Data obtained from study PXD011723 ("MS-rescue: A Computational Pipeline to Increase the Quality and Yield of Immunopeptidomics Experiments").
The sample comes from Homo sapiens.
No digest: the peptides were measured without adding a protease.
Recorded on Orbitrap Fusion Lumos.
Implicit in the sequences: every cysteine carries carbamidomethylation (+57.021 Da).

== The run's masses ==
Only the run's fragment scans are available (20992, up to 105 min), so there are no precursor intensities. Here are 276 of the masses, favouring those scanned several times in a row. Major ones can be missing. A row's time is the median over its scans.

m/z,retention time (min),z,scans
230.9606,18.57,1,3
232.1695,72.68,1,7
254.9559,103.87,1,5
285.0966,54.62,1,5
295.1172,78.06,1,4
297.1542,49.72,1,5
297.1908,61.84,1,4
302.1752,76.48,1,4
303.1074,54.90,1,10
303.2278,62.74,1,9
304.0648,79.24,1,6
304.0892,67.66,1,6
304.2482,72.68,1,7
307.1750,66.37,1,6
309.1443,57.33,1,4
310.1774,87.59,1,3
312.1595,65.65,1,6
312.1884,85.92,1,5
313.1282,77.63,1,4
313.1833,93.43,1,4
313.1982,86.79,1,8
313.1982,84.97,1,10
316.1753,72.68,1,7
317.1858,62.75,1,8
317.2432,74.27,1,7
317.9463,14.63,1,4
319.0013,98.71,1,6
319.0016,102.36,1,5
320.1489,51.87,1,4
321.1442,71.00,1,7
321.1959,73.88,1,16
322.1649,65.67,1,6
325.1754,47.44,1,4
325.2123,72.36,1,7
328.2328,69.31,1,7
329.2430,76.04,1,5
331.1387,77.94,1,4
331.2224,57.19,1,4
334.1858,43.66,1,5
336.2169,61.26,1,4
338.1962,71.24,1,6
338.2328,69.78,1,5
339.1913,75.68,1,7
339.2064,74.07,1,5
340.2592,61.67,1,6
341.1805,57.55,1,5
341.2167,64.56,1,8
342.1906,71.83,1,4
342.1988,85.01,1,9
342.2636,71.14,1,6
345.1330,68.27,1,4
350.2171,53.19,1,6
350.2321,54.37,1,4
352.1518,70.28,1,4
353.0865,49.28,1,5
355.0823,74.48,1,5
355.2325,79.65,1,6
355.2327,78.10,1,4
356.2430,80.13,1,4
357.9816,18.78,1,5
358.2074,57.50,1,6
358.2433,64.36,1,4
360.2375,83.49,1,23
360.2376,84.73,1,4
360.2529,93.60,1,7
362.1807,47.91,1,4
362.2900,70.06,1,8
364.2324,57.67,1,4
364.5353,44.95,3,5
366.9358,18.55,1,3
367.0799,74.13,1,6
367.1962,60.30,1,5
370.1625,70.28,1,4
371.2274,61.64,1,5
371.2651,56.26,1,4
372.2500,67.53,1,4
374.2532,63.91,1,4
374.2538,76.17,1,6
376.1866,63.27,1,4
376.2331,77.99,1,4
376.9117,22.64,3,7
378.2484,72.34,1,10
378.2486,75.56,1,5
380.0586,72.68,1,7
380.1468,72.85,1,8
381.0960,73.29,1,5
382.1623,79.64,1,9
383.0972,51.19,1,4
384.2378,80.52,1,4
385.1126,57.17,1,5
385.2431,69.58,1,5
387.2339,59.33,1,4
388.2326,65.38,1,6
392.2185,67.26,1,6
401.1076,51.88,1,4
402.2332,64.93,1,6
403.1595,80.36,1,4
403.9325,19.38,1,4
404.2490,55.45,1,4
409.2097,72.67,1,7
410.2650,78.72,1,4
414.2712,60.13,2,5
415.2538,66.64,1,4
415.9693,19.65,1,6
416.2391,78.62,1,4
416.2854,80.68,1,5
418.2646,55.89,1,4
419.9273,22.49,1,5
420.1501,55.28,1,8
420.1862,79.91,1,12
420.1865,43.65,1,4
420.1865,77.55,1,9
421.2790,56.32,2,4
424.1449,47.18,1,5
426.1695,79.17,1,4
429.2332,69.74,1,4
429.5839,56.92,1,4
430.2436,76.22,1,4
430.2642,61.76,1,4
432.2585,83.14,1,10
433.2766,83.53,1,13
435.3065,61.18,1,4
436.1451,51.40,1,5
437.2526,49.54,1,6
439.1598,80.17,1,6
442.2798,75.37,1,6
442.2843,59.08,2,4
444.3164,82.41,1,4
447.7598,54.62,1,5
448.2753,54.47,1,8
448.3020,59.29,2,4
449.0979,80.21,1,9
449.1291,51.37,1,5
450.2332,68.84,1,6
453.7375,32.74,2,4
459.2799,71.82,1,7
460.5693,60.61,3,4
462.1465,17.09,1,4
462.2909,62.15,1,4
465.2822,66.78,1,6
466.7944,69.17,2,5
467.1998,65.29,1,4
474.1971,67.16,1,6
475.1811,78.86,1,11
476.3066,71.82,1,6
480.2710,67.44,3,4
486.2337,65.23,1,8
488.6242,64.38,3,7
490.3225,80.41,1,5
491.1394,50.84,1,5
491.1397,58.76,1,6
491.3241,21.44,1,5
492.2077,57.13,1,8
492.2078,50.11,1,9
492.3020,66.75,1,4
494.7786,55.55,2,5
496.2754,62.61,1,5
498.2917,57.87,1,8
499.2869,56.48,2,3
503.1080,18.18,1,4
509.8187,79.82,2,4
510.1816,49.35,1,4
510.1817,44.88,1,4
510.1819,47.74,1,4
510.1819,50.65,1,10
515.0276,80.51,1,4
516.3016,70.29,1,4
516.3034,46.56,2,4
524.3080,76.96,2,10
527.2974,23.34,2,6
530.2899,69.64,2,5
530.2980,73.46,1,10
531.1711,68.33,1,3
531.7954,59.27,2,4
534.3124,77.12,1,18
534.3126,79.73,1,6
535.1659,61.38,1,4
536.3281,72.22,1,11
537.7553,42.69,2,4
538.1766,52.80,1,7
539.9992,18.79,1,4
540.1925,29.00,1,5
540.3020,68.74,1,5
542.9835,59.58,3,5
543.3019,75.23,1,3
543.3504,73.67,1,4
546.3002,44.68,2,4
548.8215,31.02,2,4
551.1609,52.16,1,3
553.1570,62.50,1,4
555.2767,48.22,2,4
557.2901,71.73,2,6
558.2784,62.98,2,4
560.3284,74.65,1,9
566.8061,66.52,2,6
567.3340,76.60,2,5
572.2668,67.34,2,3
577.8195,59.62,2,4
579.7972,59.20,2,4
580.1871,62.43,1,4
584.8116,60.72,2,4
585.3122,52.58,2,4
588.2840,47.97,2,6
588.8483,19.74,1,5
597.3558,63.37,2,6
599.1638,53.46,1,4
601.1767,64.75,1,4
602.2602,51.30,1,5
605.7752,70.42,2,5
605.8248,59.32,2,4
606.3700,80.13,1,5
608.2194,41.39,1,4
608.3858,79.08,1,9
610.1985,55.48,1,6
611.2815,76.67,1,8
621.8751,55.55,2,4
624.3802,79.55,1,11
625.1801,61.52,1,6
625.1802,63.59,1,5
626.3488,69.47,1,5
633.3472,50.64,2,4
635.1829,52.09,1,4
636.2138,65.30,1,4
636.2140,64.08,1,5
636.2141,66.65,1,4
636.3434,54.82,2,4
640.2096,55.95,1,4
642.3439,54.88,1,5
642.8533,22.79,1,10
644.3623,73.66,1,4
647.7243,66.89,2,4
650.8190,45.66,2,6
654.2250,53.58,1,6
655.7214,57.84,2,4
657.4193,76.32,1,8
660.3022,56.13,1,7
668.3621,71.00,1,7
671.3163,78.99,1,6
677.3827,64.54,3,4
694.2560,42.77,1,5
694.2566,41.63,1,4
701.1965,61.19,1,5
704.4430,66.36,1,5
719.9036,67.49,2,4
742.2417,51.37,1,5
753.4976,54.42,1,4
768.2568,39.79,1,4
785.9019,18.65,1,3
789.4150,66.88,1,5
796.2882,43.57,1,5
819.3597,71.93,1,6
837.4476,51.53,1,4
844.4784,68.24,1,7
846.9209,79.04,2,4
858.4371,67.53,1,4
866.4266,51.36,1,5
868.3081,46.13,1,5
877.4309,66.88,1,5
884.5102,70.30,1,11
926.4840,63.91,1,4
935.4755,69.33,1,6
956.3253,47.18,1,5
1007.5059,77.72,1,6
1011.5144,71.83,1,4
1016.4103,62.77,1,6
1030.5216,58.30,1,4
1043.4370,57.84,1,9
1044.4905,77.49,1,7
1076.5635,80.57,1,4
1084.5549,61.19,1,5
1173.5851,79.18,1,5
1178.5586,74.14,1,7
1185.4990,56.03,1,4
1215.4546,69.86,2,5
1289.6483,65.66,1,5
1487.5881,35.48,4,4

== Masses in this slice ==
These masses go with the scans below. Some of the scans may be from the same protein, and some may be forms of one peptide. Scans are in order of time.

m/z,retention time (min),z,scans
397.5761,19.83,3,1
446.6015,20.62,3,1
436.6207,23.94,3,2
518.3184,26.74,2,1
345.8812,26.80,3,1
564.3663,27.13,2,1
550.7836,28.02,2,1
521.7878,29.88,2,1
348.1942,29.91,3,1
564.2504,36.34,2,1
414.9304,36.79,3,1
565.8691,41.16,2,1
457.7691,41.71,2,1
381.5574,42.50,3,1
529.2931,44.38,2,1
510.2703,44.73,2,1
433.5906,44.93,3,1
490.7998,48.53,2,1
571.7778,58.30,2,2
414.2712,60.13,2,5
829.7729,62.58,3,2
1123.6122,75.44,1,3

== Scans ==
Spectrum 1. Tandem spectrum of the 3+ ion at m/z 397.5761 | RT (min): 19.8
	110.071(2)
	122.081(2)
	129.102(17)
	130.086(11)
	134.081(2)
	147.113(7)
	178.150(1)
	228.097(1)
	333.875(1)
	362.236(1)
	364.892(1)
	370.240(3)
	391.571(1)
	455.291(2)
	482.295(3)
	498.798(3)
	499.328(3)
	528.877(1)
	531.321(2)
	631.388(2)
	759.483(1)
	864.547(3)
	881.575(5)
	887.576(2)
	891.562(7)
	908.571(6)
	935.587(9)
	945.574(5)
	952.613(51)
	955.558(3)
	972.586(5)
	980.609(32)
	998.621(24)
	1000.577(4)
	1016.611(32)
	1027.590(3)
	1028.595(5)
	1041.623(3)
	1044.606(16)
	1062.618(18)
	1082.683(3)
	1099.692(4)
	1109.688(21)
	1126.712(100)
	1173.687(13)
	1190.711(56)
Interpreted peaks: 147.113 -> y1 | 631.388 -> y6 | 759.483 -> y7 | 887.576 -> y8 | 1044.606 -> b9 | 129.102 -> y1-H2O | 130.086 -> y1-NH3 | 955.558 -> b8-H2O | 980.609 -> b9-CH4SO | 1027.590 -> b9-NH3 | 1016.611 -> a9 | 391.571 -> precursor-H2O³⁺ | 1190.711 -> precursor
Possible peptides:
- RM(+15.99)KKVRGTAK 0.90
Source protein: Small ribosomal subunit protein eS24 (RPS24, P62847)

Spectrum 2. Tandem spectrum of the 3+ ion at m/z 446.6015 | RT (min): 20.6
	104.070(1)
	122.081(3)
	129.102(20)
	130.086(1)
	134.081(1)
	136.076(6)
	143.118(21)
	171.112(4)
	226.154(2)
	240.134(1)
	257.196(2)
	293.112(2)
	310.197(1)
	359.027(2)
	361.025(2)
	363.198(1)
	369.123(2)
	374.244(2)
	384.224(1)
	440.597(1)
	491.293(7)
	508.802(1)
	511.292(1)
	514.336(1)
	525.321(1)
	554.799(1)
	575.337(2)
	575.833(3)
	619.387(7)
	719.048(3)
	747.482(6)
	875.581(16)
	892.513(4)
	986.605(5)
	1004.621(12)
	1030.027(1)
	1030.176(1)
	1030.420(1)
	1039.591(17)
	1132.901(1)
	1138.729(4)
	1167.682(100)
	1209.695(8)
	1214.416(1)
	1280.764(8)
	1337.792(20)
Interpreted peaks: 491.293 -> y4 | 619.387 -> y5 | 310.197 -> y5²⁺ | 747.482 -> y6 | 374.244 -> y6²⁺ | 875.581 -> y7 | 1004.621 -> y8 | 1167.682 -> y9 | 1280.764 -> y10 | 171.112 -> b2 | 129.102 -> y1-H2O | 130.086 -> y1-NH3 | 986.605 -> y8-H2O | 575.337 -> y9-H2O²⁺ | 575.833 -> y9-NH3²⁺ | 143.118 -> a2 | 440.597 -> precursor-H2O³⁺ | 1337.792 -> precursor | 257.196 -> KK internal | 293.112 -> YE internal | 514.336 -> EKKK internal | 136.076 -> imm. Y
Possible peptides:
- GLYEKKKTSRK 0.99
Source protein: Small ribosomal subunit protein eS24 (RPS24, P62847)

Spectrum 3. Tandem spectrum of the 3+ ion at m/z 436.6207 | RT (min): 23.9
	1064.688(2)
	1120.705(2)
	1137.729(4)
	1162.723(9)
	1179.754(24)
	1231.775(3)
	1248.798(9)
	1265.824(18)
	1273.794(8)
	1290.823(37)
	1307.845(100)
Interpreted peaks: 1064.688 -> b9 | 1307.845 -> precursor
Possible peptides:
- RLRGVRAVRPK 0.60
Source protein: Large ribosomal subunit protein eL34 (RPL34, P49207), if the peptide is right

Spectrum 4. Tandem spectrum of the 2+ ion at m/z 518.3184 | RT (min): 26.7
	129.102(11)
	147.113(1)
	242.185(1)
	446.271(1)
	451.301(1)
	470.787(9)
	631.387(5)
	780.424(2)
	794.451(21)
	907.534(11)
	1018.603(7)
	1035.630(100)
Interpreted peaks: 446.271 -> y4 | 631.387 -> y6 | 794.451 -> y7 | 907.534 -> y8 | 242.185 -> b2 | 1035.630 -> precursor
Possible peptides:
- KLYGKALSR 0.99
Source protein: Zinc finger protein 491 (ZNF491, Q8N8L2)

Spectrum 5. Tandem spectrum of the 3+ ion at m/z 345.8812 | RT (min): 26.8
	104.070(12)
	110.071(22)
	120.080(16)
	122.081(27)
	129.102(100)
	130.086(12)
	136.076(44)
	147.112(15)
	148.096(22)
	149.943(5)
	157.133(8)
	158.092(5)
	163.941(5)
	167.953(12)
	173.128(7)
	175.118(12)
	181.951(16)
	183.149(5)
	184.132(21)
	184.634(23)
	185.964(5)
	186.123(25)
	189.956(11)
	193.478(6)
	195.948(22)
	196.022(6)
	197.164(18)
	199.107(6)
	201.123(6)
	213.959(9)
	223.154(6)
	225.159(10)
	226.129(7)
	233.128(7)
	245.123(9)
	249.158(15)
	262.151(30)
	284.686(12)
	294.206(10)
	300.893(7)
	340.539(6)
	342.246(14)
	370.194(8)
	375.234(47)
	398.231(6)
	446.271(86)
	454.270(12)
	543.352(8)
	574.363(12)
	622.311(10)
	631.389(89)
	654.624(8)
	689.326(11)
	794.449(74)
Same neutral mass as scan 4, in a different charge state and at about the same time. The peaks in common include scan 4's y4, y6 and y7.
Interpreted peaks: 175.118 -> y1 | 262.151 -> y2 | 375.234 -> y3 | 446.271 -> y4 | 574.363 -> y5 | 631.389 -> y6 | 794.449 -> y7 | 454.270 -> y8²⁺ | 158.092 -> y1-NH3 | 245.123 -> y2-NH3 | 225.159 -> b2-NH3 | 173.128 -> LS-CO internal | 186.123 -> GK internal | 201.123 -> LS internal | 136.076 -> imm. Y
Possible peptides:
- KLYGKALSR 0.99
Source protein: Zinc finger protein 491 (ZNF491, Q8N8L2)

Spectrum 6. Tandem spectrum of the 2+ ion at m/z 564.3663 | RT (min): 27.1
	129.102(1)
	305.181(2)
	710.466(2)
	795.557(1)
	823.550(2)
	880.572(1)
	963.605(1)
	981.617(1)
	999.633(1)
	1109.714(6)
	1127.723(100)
Interpreted peaks: 305.181 -> y3 | 710.466 -> b6 | 823.550 -> b7 | 880.572 -> b8 | 981.617 -> b9 | 129.102 -> y1-H2O | 963.605 -> b9-H2O | 795.557 -> a7 | 1127.723 -> precursor
Possible peptides:
- RVNKVIIGTK 0.90
Source protein: Translation initiation factor eIF2B subunit beta (EIF2B2, P49770)

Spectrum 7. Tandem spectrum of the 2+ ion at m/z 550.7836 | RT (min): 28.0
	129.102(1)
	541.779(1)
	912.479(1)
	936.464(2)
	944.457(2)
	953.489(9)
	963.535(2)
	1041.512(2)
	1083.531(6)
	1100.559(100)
Interpreted peaks: 944.457 -> y8 | 541.779 -> precursor-H2O²⁺ | 1100.559 -> precursor
Possible peptides:
- RPQPGRENF 0.60
Source protein: Transgelin-2 (TAGLN2, P37802), if the peptide is right

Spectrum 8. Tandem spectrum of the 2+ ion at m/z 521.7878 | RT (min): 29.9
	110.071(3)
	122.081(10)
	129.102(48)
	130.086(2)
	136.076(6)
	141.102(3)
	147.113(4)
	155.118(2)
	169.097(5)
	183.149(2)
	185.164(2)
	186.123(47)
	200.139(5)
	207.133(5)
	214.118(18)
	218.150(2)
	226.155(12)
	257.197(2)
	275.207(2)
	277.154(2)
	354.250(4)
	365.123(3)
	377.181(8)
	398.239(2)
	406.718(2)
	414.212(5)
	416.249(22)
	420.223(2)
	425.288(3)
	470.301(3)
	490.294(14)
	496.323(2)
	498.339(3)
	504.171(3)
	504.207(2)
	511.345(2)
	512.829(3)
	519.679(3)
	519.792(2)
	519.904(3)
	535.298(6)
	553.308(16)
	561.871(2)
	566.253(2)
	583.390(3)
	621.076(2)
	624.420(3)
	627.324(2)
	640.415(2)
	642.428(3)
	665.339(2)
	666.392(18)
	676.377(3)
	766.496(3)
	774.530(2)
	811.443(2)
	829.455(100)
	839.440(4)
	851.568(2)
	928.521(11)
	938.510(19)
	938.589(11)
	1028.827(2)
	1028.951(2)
Interpreted peaks: 147.113 -> y1 | 218.150 -> y2 | 416.249 -> y4 | 553.308 -> y5 | 666.392 -> y6 | 829.455 -> y7 | 928.521 -> y8 | 214.118 -> b2 | 377.181 -> b3 | 627.324 -> b5 | 129.102 -> y1-H2O | 130.086 -> y1-NH3 | 200.139 -> y2-H2O | 398.239 -> y4-H2O | 535.298 -> y5-H2O | 811.443 -> y7-H2O | 406.718 -> y7-NH3²⁺ | 186.123 -> a2 | 277.154 -> YI internal | 414.212 -> YIH internal | 110.071 -> imm. H | 136.076 -> imm. Y
Possible peptides:
- NVYIHPTAK 0.99
Source protein: Mannose-1-phosphate guanylyltransferase regulatory subunit alpha (GMPPA, Q96IJ6)

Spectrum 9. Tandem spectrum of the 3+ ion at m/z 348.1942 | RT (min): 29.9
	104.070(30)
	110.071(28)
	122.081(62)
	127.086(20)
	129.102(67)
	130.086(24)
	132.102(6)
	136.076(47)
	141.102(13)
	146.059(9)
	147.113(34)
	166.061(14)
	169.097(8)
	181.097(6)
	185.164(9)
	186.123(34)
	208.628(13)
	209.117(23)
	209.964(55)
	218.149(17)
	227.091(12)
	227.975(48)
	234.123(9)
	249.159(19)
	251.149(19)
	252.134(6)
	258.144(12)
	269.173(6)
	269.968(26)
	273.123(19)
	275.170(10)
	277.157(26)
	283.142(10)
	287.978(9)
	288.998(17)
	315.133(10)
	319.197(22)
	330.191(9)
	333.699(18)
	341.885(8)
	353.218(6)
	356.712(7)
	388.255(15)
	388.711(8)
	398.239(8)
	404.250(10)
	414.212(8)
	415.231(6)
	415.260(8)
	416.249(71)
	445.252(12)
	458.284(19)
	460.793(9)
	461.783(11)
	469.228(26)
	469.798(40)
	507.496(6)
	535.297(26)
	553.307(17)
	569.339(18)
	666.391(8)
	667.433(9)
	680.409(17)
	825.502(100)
Same neutral mass as scan 8, in a different charge state and at about the same time. Recurring here: scan 8's y1, y2, y4, y5 and y6.
Interpreted peaks: 147.113 -> y1 | 218.149 -> y2 | 319.197 -> y3 | 416.249 -> y4 | 208.628 -> y4²⁺ | 553.307 -> y5 | 277.157 -> y5²⁺ | 666.391 -> y6 | 333.699 -> y6²⁺ | 415.231 -> y7²⁺ | 129.102 -> y1-H2O | 130.086 -> y1-NH3 | 398.239 -> y4-H2O | 535.297 -> y5-H2O | 186.123 -> a2 | 414.212 -> YIH internal | 110.071 -> imm. H | 136.076 -> imm. Y
Possible peptides:
- NVYIHPTAK 0.99
Source protein: Mannose-1-phosphate guanylyltransferase regulatory subunit alpha (GMPPA, Q96IJ6)

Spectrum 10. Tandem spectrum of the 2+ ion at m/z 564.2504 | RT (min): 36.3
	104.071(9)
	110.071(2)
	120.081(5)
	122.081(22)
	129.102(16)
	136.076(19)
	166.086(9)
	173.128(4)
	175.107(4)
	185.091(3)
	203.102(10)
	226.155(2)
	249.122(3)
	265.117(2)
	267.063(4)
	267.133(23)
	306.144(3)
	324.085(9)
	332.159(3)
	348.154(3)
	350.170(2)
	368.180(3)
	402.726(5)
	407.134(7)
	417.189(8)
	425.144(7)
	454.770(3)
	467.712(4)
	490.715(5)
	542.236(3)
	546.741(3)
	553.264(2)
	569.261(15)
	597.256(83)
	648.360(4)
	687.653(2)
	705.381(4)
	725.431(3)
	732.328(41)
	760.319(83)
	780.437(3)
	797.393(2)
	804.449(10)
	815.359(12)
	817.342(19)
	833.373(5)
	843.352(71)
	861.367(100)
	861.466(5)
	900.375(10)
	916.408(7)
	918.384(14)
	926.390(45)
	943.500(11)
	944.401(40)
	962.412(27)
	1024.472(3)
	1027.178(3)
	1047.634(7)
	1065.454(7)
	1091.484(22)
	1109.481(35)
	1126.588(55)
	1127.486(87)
Interpreted peaks: 166.086 -> y1 | 267.133 -> y2 | 368.180 -> y3 | 597.256 -> b5 | 760.319 -> b6 | 861.367 -> b7 | 962.412 -> b8 | 249.122 -> y2-H2O | 350.170 -> y3-H2O | 843.352 -> b7-H2O | 944.401 -> b8-H2O | 569.261 -> a5 | 732.328 -> a6 | 833.373 -> a7 | 1127.486 -> precursor | 175.107 -> TT-CO internal | 185.091 -> TT-H2O internal | 203.102 -> TT internal | 265.117 -> YT internal | 110.071 -> imm. H | 120.081 -> imm. F | 136.076 -> imm. Y
Possible peptides:
- MRDGHYTTF 0.99
Source protein: Ubiquitin carboxyl-terminal hydrolase 11 (USP11, P51784)

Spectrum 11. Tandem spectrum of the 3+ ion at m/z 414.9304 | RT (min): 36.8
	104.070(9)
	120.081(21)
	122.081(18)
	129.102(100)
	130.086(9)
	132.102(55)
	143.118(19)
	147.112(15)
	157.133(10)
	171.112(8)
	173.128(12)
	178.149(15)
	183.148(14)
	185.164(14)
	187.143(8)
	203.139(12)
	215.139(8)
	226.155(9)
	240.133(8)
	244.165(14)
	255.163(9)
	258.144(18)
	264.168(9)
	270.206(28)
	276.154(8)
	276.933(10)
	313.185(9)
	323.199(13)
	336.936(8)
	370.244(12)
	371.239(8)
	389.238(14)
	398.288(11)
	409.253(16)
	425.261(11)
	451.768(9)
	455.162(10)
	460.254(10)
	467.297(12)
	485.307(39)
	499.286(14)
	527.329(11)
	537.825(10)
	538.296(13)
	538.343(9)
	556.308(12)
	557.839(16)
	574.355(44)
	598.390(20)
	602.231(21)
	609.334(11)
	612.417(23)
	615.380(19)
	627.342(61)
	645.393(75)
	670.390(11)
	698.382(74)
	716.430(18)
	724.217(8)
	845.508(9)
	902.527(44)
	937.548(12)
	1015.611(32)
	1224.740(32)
Interpreted peaks: 147.112 -> y1 | 276.154 -> y2 | 389.238 -> y3 | 574.355 -> y5 | 645.393 -> y6 | 323.199 -> y6²⁺ | 845.508 -> y8 | 902.527 -> y9 | 451.768 -> y9²⁺ | 1015.611 -> y10 | 557.839 -> y11²⁺ | 485.307 -> b5 | 598.390 -> b6 | 129.102 -> y1-H2O | 130.086 -> y1-NH3 | 258.144 -> y2-H2O | 467.297 -> b5-H2O | 409.253 -> precursor-NH3³⁺ | 370.244 -> IAGK internal
Possible peptides:
- KVLGSIAGKLEK 0.99
Source protein: Inositol 1,4,5-trisphosphate-gated calcium channel ITPR1 (ITPR1, Q14643)

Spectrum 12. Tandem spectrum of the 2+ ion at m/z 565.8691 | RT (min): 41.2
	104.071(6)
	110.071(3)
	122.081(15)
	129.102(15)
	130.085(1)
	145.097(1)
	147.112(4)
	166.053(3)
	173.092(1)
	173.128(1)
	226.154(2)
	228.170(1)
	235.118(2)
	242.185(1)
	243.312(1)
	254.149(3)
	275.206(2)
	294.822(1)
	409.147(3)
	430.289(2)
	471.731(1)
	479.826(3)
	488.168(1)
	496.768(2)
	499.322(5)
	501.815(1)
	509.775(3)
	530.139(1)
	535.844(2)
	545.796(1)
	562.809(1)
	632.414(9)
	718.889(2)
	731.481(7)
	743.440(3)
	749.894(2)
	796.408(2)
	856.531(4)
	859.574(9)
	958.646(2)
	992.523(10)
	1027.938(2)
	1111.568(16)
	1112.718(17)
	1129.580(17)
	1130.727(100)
Interpreted peaks: 147.112 -> y1 | 275.206 -> y2 | 632.414 -> y5 | 731.481 -> y6 | 859.574 -> y7 | 430.289 -> y7²⁺ | 958.646 -> y8 | 479.826 -> y8²⁺ | 173.092 -> b2 | 499.322 -> b5 | 743.440 -> b7 | 856.531 -> b8 | 129.102 -> y1-H2O | 130.085 -> y1-NH3 | 254.149 -> b3-H2O | 145.097 -> a2 | 1130.727 -> precursor
Possible peptides:
- ATVKVPFLKK 0.99
Source protein: PHD finger protein 11 (PHF11, Q9UIL8)

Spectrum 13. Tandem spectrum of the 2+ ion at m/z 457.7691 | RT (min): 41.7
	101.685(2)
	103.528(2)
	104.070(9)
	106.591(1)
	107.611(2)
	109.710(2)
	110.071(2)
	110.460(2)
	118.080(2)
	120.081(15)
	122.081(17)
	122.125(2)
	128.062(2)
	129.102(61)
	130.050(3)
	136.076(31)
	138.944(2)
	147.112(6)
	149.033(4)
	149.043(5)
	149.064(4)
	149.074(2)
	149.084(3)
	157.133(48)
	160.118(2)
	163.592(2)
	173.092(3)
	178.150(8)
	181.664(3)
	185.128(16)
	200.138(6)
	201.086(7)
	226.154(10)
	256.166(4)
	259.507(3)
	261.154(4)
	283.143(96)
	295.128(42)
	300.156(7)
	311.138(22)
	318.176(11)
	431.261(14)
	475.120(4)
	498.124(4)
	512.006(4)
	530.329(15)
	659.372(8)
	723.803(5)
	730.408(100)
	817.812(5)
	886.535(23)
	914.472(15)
Interpreted peaks: 147.112 -> y1 | 261.154 -> y2 | 318.176 -> y3 | 431.261 -> y4 | 530.329 -> y5 | 659.372 -> y6 | 730.408 -> y7 | 185.128 -> b2 | 256.166 -> b3 | 129.102 -> y1-H2O | 157.133 -> a2 | 300.156 -> AEV internal
Possible peptides:
- AIAEVIGNK 0.99
Source protein: REST corepressor 2 (RCOR2, Q8IZ40)

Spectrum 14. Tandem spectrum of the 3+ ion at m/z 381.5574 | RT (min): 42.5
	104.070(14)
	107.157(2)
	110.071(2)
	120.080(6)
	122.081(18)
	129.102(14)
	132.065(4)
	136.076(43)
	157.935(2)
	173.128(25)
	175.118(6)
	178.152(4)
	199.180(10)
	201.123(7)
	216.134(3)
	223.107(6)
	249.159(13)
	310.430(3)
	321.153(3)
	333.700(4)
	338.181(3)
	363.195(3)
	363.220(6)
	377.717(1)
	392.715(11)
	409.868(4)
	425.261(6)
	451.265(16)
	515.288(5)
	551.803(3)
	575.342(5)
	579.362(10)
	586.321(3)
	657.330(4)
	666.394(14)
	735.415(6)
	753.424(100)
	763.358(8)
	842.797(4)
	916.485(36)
Interpreted peaks: 175.118 -> y1 | 338.181 -> y2 | 451.265 -> y3 | 579.362 -> y4 | 666.394 -> y5 | 333.700 -> y5²⁺ | 753.424 -> y6 | 916.485 -> y7 | 515.288 -> y8²⁺ | 321.153 -> y2-NH3 | 735.415 -> y6-H2O | 199.180 -> a2 | 216.134 -> SK internal | 136.076 -> imm. Y
Possible peptides:
- ILYSSKLYR 0.99
Source protein: BTB/POZ domain-containing protein KCTD20 (KCTD20, Q7Z5Y7)

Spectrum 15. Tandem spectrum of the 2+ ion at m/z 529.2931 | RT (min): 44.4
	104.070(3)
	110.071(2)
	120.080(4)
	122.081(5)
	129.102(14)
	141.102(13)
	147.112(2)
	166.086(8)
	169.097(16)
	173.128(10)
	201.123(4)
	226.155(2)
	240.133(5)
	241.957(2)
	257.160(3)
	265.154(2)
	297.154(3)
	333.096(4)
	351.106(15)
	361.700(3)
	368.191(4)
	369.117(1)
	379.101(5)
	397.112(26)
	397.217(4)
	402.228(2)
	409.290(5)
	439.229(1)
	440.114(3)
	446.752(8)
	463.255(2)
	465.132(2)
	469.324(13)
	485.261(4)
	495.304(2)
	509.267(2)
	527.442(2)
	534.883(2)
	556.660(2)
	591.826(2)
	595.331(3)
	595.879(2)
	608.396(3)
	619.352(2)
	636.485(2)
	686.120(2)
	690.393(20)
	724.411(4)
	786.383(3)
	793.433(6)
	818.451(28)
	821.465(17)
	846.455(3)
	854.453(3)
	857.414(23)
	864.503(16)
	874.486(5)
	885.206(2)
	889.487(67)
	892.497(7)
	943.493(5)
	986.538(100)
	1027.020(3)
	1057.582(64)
Interpreted peaks: 166.086 -> y1 | 265.154 -> y2 | 463.255 -> y4 | 619.352 -> y5 | 690.393 -> y6 | 818.451 -> y7 | 889.487 -> y8 | 986.538 -> y9 | 169.097 -> b2 | 240.133 -> b3 | 368.191 -> b4 | 439.229 -> b5 | 595.331 -> b6 | 793.433 -> b8 | 397.217 -> b8²⁺ | 892.497 -> b9 | 446.752 -> b9²⁺ | 485.261 -> y9-NH3²⁺ | 874.486 -> b9-H2O | 141.102 -> a2 | 864.503 -> a9 | 1057.582 -> precursor | 173.128 -> TV-CO internal | 201.123 -> TV internal | 297.154 -> PAQ internal | 120.080 -> imm. F
Possible peptides:
- APAQARPTVF 0.99
Source protein: 5'-AMP-activated protein kinase subunit beta-1 (PRKAB1, Q9Y478)

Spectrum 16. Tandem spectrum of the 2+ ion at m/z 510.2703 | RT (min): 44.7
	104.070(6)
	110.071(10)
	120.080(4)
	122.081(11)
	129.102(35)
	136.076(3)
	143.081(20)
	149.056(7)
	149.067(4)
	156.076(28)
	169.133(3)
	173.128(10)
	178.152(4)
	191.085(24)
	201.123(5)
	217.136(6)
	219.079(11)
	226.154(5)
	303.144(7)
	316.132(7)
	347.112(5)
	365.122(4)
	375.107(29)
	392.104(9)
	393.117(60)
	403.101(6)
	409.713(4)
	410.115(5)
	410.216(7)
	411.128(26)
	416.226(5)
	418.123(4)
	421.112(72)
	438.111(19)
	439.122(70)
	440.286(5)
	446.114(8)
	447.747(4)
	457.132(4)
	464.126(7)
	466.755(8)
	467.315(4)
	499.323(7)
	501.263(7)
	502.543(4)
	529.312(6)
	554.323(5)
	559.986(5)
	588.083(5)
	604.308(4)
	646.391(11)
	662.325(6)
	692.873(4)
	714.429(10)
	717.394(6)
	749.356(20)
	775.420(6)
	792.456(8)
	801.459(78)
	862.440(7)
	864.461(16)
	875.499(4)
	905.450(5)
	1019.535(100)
Interpreted peaks: 156.076 -> y1 | 303.144 -> y2 | 416.226 -> y3 | 529.312 -> y4 | 714.429 -> y6 | 801.459 -> y7 | 466.755 -> y8²⁺ | 219.079 -> b2 | 604.308 -> b6 | 717.394 -> b7 | 864.461 -> b8 | 191.085 -> a2 | 501.263 -> precursor-H2O²⁺ | 1019.535 -> precursor | 110.071 -> imm. H | 120.080 -> imm. F
Possible peptides:
- SMSGKILFH 0.99
Source protein: UDP-N-acetylglucosamine transferase subunit ALG14 (ALG14, Q96F25)

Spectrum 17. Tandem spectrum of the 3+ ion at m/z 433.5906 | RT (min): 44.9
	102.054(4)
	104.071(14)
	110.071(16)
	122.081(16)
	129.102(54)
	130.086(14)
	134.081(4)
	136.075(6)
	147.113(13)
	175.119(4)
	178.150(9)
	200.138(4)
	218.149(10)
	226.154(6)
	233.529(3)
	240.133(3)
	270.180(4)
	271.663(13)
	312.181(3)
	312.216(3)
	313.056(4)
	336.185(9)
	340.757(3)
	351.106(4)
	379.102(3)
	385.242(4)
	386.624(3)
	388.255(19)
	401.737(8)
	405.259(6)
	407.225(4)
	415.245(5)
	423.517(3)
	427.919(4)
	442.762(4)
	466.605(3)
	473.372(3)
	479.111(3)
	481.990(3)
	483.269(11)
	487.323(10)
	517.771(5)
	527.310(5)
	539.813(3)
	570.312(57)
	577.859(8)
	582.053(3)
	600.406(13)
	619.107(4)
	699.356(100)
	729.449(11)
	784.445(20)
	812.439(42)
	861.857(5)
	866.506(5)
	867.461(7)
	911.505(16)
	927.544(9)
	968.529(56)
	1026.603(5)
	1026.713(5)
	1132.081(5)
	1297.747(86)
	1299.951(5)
Interpreted peaks: 147.113 -> y1 | 218.149 -> y2 | 388.255 -> y4 | 487.323 -> y5 | 600.406 -> y6 | 729.449 -> y7 | 866.506 -> y8 | 570.312 -> b4 | 699.356 -> b5 | 812.439 -> b6 | 911.505 -> b7 | 968.529 -> b8 | 129.102 -> y1-H2O | 130.086 -> y1-NH3 | 200.138 -> y2-H2O | 415.245 -> b3-H2O | 405.259 -> a3 | 784.445 -> a6 | 427.919 -> precursor-NH3³⁺ | 270.180 -> LVG internal | 102.054 -> imm. E | 110.071 -> imm. H | 136.075 -> imm. Y
Possible peptides:
- RLYHELVGLAK 0.99
Source protein: Rho GTPase-activating protein 45 (ARHGAP45, Q92619)

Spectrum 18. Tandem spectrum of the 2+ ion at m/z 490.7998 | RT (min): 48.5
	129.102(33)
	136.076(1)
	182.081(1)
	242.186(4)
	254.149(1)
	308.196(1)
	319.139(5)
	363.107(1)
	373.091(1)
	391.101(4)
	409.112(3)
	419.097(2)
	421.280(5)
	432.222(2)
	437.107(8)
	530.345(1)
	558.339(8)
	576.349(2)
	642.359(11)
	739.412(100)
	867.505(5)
Interpreted peaks: 182.081 -> y1 | 319.139 -> y2 | 432.222 -> y3 | 642.359 -> y5 | 739.412 -> y6 | 867.505 -> y7 | 242.186 -> b2 | 308.196 -> PPI internal | 421.280 -> PPII internal | 558.339 -> PPIIH internal | 136.076 -> imm. Y
Possible peptides:
- IKPPIIHY 0.99
Source protein: Serine/threonine-protein kinase tousled-like 2 (TLK2, Q86UE8) (or a close relative)

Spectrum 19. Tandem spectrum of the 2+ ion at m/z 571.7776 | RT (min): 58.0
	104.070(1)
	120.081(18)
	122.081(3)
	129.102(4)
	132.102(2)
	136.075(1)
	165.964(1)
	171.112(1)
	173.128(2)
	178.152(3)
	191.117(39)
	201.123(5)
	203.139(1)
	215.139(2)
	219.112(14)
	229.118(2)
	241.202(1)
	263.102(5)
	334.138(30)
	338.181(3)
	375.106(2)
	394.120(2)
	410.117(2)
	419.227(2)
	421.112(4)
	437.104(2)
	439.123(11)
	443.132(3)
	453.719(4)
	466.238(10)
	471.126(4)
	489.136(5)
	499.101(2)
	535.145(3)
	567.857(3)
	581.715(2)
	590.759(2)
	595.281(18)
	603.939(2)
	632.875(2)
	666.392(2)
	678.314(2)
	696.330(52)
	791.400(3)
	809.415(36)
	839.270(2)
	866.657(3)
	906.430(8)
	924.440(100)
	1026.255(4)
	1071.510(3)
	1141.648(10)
Interpreted peaks: 338.181 -> y2 | 466.238 -> y3 | 595.281 -> y4 | 696.330 -> y5 | 809.415 -> y6 | 924.440 -> y7 | 1071.510 -> y8 | 219.112 -> b2 | 334.138 -> b3 | 678.314 -> y5-H2O | 791.400 -> y6-H2O | 906.430 -> y7-H2O | 453.719 -> y7-H2O²⁺ | 191.117 -> a2 | 201.123 -> DL-CO internal | 215.139 -> LT internal | 229.118 -> DL internal | 263.102 -> FD internal | 120.081 -> imm. F | 136.075 -> imm. Y
Possible peptides:
- AFDLTEQRY 0.99
Source protein: Serine/threonine-protein kinase tousled-like 2 (TLK2, Q86UE8)

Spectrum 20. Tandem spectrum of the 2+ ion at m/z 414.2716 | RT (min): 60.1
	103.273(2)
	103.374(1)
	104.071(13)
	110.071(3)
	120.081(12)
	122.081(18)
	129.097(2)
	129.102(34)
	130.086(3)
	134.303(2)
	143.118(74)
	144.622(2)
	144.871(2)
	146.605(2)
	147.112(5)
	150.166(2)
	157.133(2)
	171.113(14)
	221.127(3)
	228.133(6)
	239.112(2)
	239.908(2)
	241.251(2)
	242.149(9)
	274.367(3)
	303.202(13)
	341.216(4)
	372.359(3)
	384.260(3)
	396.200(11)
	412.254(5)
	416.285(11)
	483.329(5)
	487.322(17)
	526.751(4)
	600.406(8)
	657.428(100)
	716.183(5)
Interpreted peaks: 147.112 -> y1 | 303.202 -> y3 | 416.285 -> y4 | 487.322 -> y5 | 600.406 -> y6 | 657.428 -> y7 | 171.113 -> b2 | 228.133 -> b3 | 341.216 -> b4 | 412.254 -> b5 | 129.102 -> y1-H2O | 130.086 -> y1-NH3 | 143.118 -> a2 | 384.260 -> a5 | 242.149 -> GLA internal
Possible peptides:
- GLGLALGVK 0.99
Source protein: Serine beta-lactamase-like protein LACTB, mitochondrial (LACTB, P83111)

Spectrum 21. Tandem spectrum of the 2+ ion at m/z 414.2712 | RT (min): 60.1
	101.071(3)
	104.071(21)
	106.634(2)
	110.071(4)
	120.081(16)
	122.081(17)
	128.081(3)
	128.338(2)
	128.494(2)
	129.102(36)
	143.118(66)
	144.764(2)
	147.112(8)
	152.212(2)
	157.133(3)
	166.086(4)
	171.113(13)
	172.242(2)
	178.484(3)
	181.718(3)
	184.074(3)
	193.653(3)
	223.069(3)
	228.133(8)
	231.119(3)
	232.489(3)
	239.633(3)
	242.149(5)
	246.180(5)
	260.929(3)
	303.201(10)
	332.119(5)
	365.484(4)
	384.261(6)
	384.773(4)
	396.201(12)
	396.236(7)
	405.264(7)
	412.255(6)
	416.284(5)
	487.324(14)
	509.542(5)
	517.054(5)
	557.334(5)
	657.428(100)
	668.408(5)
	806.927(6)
Same precursor as scan 20 and at about the same time. The peaks in common include that scan's b2, b3, b5, y1, y3, y4, y5 and y7.
Interpreted peaks: 147.112 -> y1 | 246.180 -> y2 | 303.201 -> y3 | 416.284 -> y4 | 487.324 -> y5 | 657.428 -> y7 | 171.113 -> b2 | 228.133 -> b3 | 412.255 -> b5 | 129.102 -> y1-H2O | 143.118 -> a2 | 384.261 -> a5 | 405.264 -> precursor-H2O²⁺ | 242.149 -> GLA internal
Possible peptides:
- GLGLALGVK 0.99
Source protein: Serine beta-lactamase-like protein LACTB, mitochondrial (LACTB, P83111)

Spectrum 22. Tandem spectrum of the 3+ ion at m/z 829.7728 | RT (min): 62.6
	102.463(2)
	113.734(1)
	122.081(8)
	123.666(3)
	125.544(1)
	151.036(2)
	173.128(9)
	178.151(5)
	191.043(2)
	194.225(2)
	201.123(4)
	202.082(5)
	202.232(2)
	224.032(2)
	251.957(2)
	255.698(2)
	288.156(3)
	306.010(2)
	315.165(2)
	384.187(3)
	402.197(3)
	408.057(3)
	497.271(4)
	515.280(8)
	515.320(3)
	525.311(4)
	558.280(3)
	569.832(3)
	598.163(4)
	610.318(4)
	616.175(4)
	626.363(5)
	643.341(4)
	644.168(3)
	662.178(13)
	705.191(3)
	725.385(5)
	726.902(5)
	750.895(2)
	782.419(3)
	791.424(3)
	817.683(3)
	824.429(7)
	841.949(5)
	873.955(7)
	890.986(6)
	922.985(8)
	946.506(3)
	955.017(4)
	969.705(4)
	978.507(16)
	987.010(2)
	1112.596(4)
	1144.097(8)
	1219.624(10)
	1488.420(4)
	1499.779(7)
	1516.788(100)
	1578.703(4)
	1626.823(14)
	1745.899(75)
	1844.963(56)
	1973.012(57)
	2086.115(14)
Interpreted peaks: none
Possible peptides: not identified

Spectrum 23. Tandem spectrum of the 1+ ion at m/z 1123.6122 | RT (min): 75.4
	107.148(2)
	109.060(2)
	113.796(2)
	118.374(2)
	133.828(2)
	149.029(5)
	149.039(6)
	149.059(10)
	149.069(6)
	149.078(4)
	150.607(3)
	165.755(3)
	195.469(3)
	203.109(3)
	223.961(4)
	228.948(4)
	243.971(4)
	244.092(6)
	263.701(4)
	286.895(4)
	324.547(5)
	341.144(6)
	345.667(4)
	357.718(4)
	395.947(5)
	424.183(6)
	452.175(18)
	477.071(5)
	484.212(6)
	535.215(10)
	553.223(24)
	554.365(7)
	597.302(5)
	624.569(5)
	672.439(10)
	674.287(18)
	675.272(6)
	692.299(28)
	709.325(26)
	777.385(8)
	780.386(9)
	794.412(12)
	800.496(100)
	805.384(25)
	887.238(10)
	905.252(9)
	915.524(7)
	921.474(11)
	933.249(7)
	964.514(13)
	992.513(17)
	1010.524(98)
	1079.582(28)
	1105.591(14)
Interpreted peaks: 672.439 -> y6 | 800.496 -> y7 | 915.524 -> y8 | 452.175 -> b4 | 553.223 -> b5 | 709.325 -> b6 | 921.474 -> b8 | 992.513 -> b9 | 554.365 -> y5-NH3 | 535.215 -> b5-H2O | 692.299 -> b6-NH3 | 805.384 -> b7-NH3 | 424.183 -> a4 | 964.514 -> a9 | 1105.591 -> precursor-H2O | 244.092 -> DQ internal | 341.144 -> PDQ internal
Possible peptides:
- (-17.03)-QPDQTRIVAL 0.99
Source protein: rRNA 2'-O-methyltransferase fibrillarin (FBL, P22087)

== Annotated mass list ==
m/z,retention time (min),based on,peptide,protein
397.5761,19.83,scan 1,RM(+15.99)KKVRGTAK,RPS24
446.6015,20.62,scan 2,GLYEKKKTSRK,RPS24
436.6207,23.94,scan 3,RLRGVRAVRPK (uncertain),"RPL34, if the peptide is right"
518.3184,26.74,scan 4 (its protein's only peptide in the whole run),KLYGKALSR,ZNF491 (rests on one peptide)
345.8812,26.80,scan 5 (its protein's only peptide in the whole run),KLYGKALSR,ZNF491 (rests on one peptide)
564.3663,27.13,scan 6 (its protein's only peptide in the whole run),RVNKVIIGTK,EIF2B2 (rests on one peptide)
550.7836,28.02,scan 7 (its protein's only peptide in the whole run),RPQPGRENF (uncertain),"TAGLN2, if the peptide is right (rests on one peptide)"
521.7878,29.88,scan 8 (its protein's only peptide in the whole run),NVYIHPTAK,GMPPA (rests on one peptide)
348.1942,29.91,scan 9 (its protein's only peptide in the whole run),NVYIHPTAK,GMPPA (rests on one peptide)
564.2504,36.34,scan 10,MRDGHYTTF,USP11
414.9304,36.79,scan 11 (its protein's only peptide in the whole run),KVLGSIAGKLEK,ITPR1 (rests on one peptide)
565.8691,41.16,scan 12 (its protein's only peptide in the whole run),ATVKVPFLKK,PHF11 (rests on one peptide)
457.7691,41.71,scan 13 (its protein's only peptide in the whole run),AIAEVIGNK,RCOR2 (rests on one peptide)
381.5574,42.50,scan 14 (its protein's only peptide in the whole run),ILYSSKLYR,KCTD20 (rests on one peptide)
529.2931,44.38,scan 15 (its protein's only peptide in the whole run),APAQARPTVF,PRKAB1 (rests on one peptide)
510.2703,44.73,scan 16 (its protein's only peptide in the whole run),SMSGKILFH,ALG14 (rests on one peptide)
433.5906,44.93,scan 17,RLYHELVGLAK,ARHGAP45
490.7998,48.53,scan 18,IKPPIIHY,TLK2 (or a close relative)
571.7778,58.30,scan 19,AFDLTEQRY,TLK2
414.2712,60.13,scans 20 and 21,GLGLALGVK,LACTB
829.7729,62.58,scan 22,unlabelled,-
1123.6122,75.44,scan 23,(-17.03)-QPDQTRIVAL,FBL

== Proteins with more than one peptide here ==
- Scans 1 and 2: 2 peptides of Small ribosomal subunit protein eS24 (RPS24, P62847). These scans cover residues 95-105 and 113-122 of its 133 residues.
- Scans 18 and 19: 2 peptides of Serine/threonine-protein kinase tousled-like 2 (TLK2, Q86UE8). These scans cover residues 479-487 and 584-591 of its 772 residues. 1 of the peptides could also come from a close relative.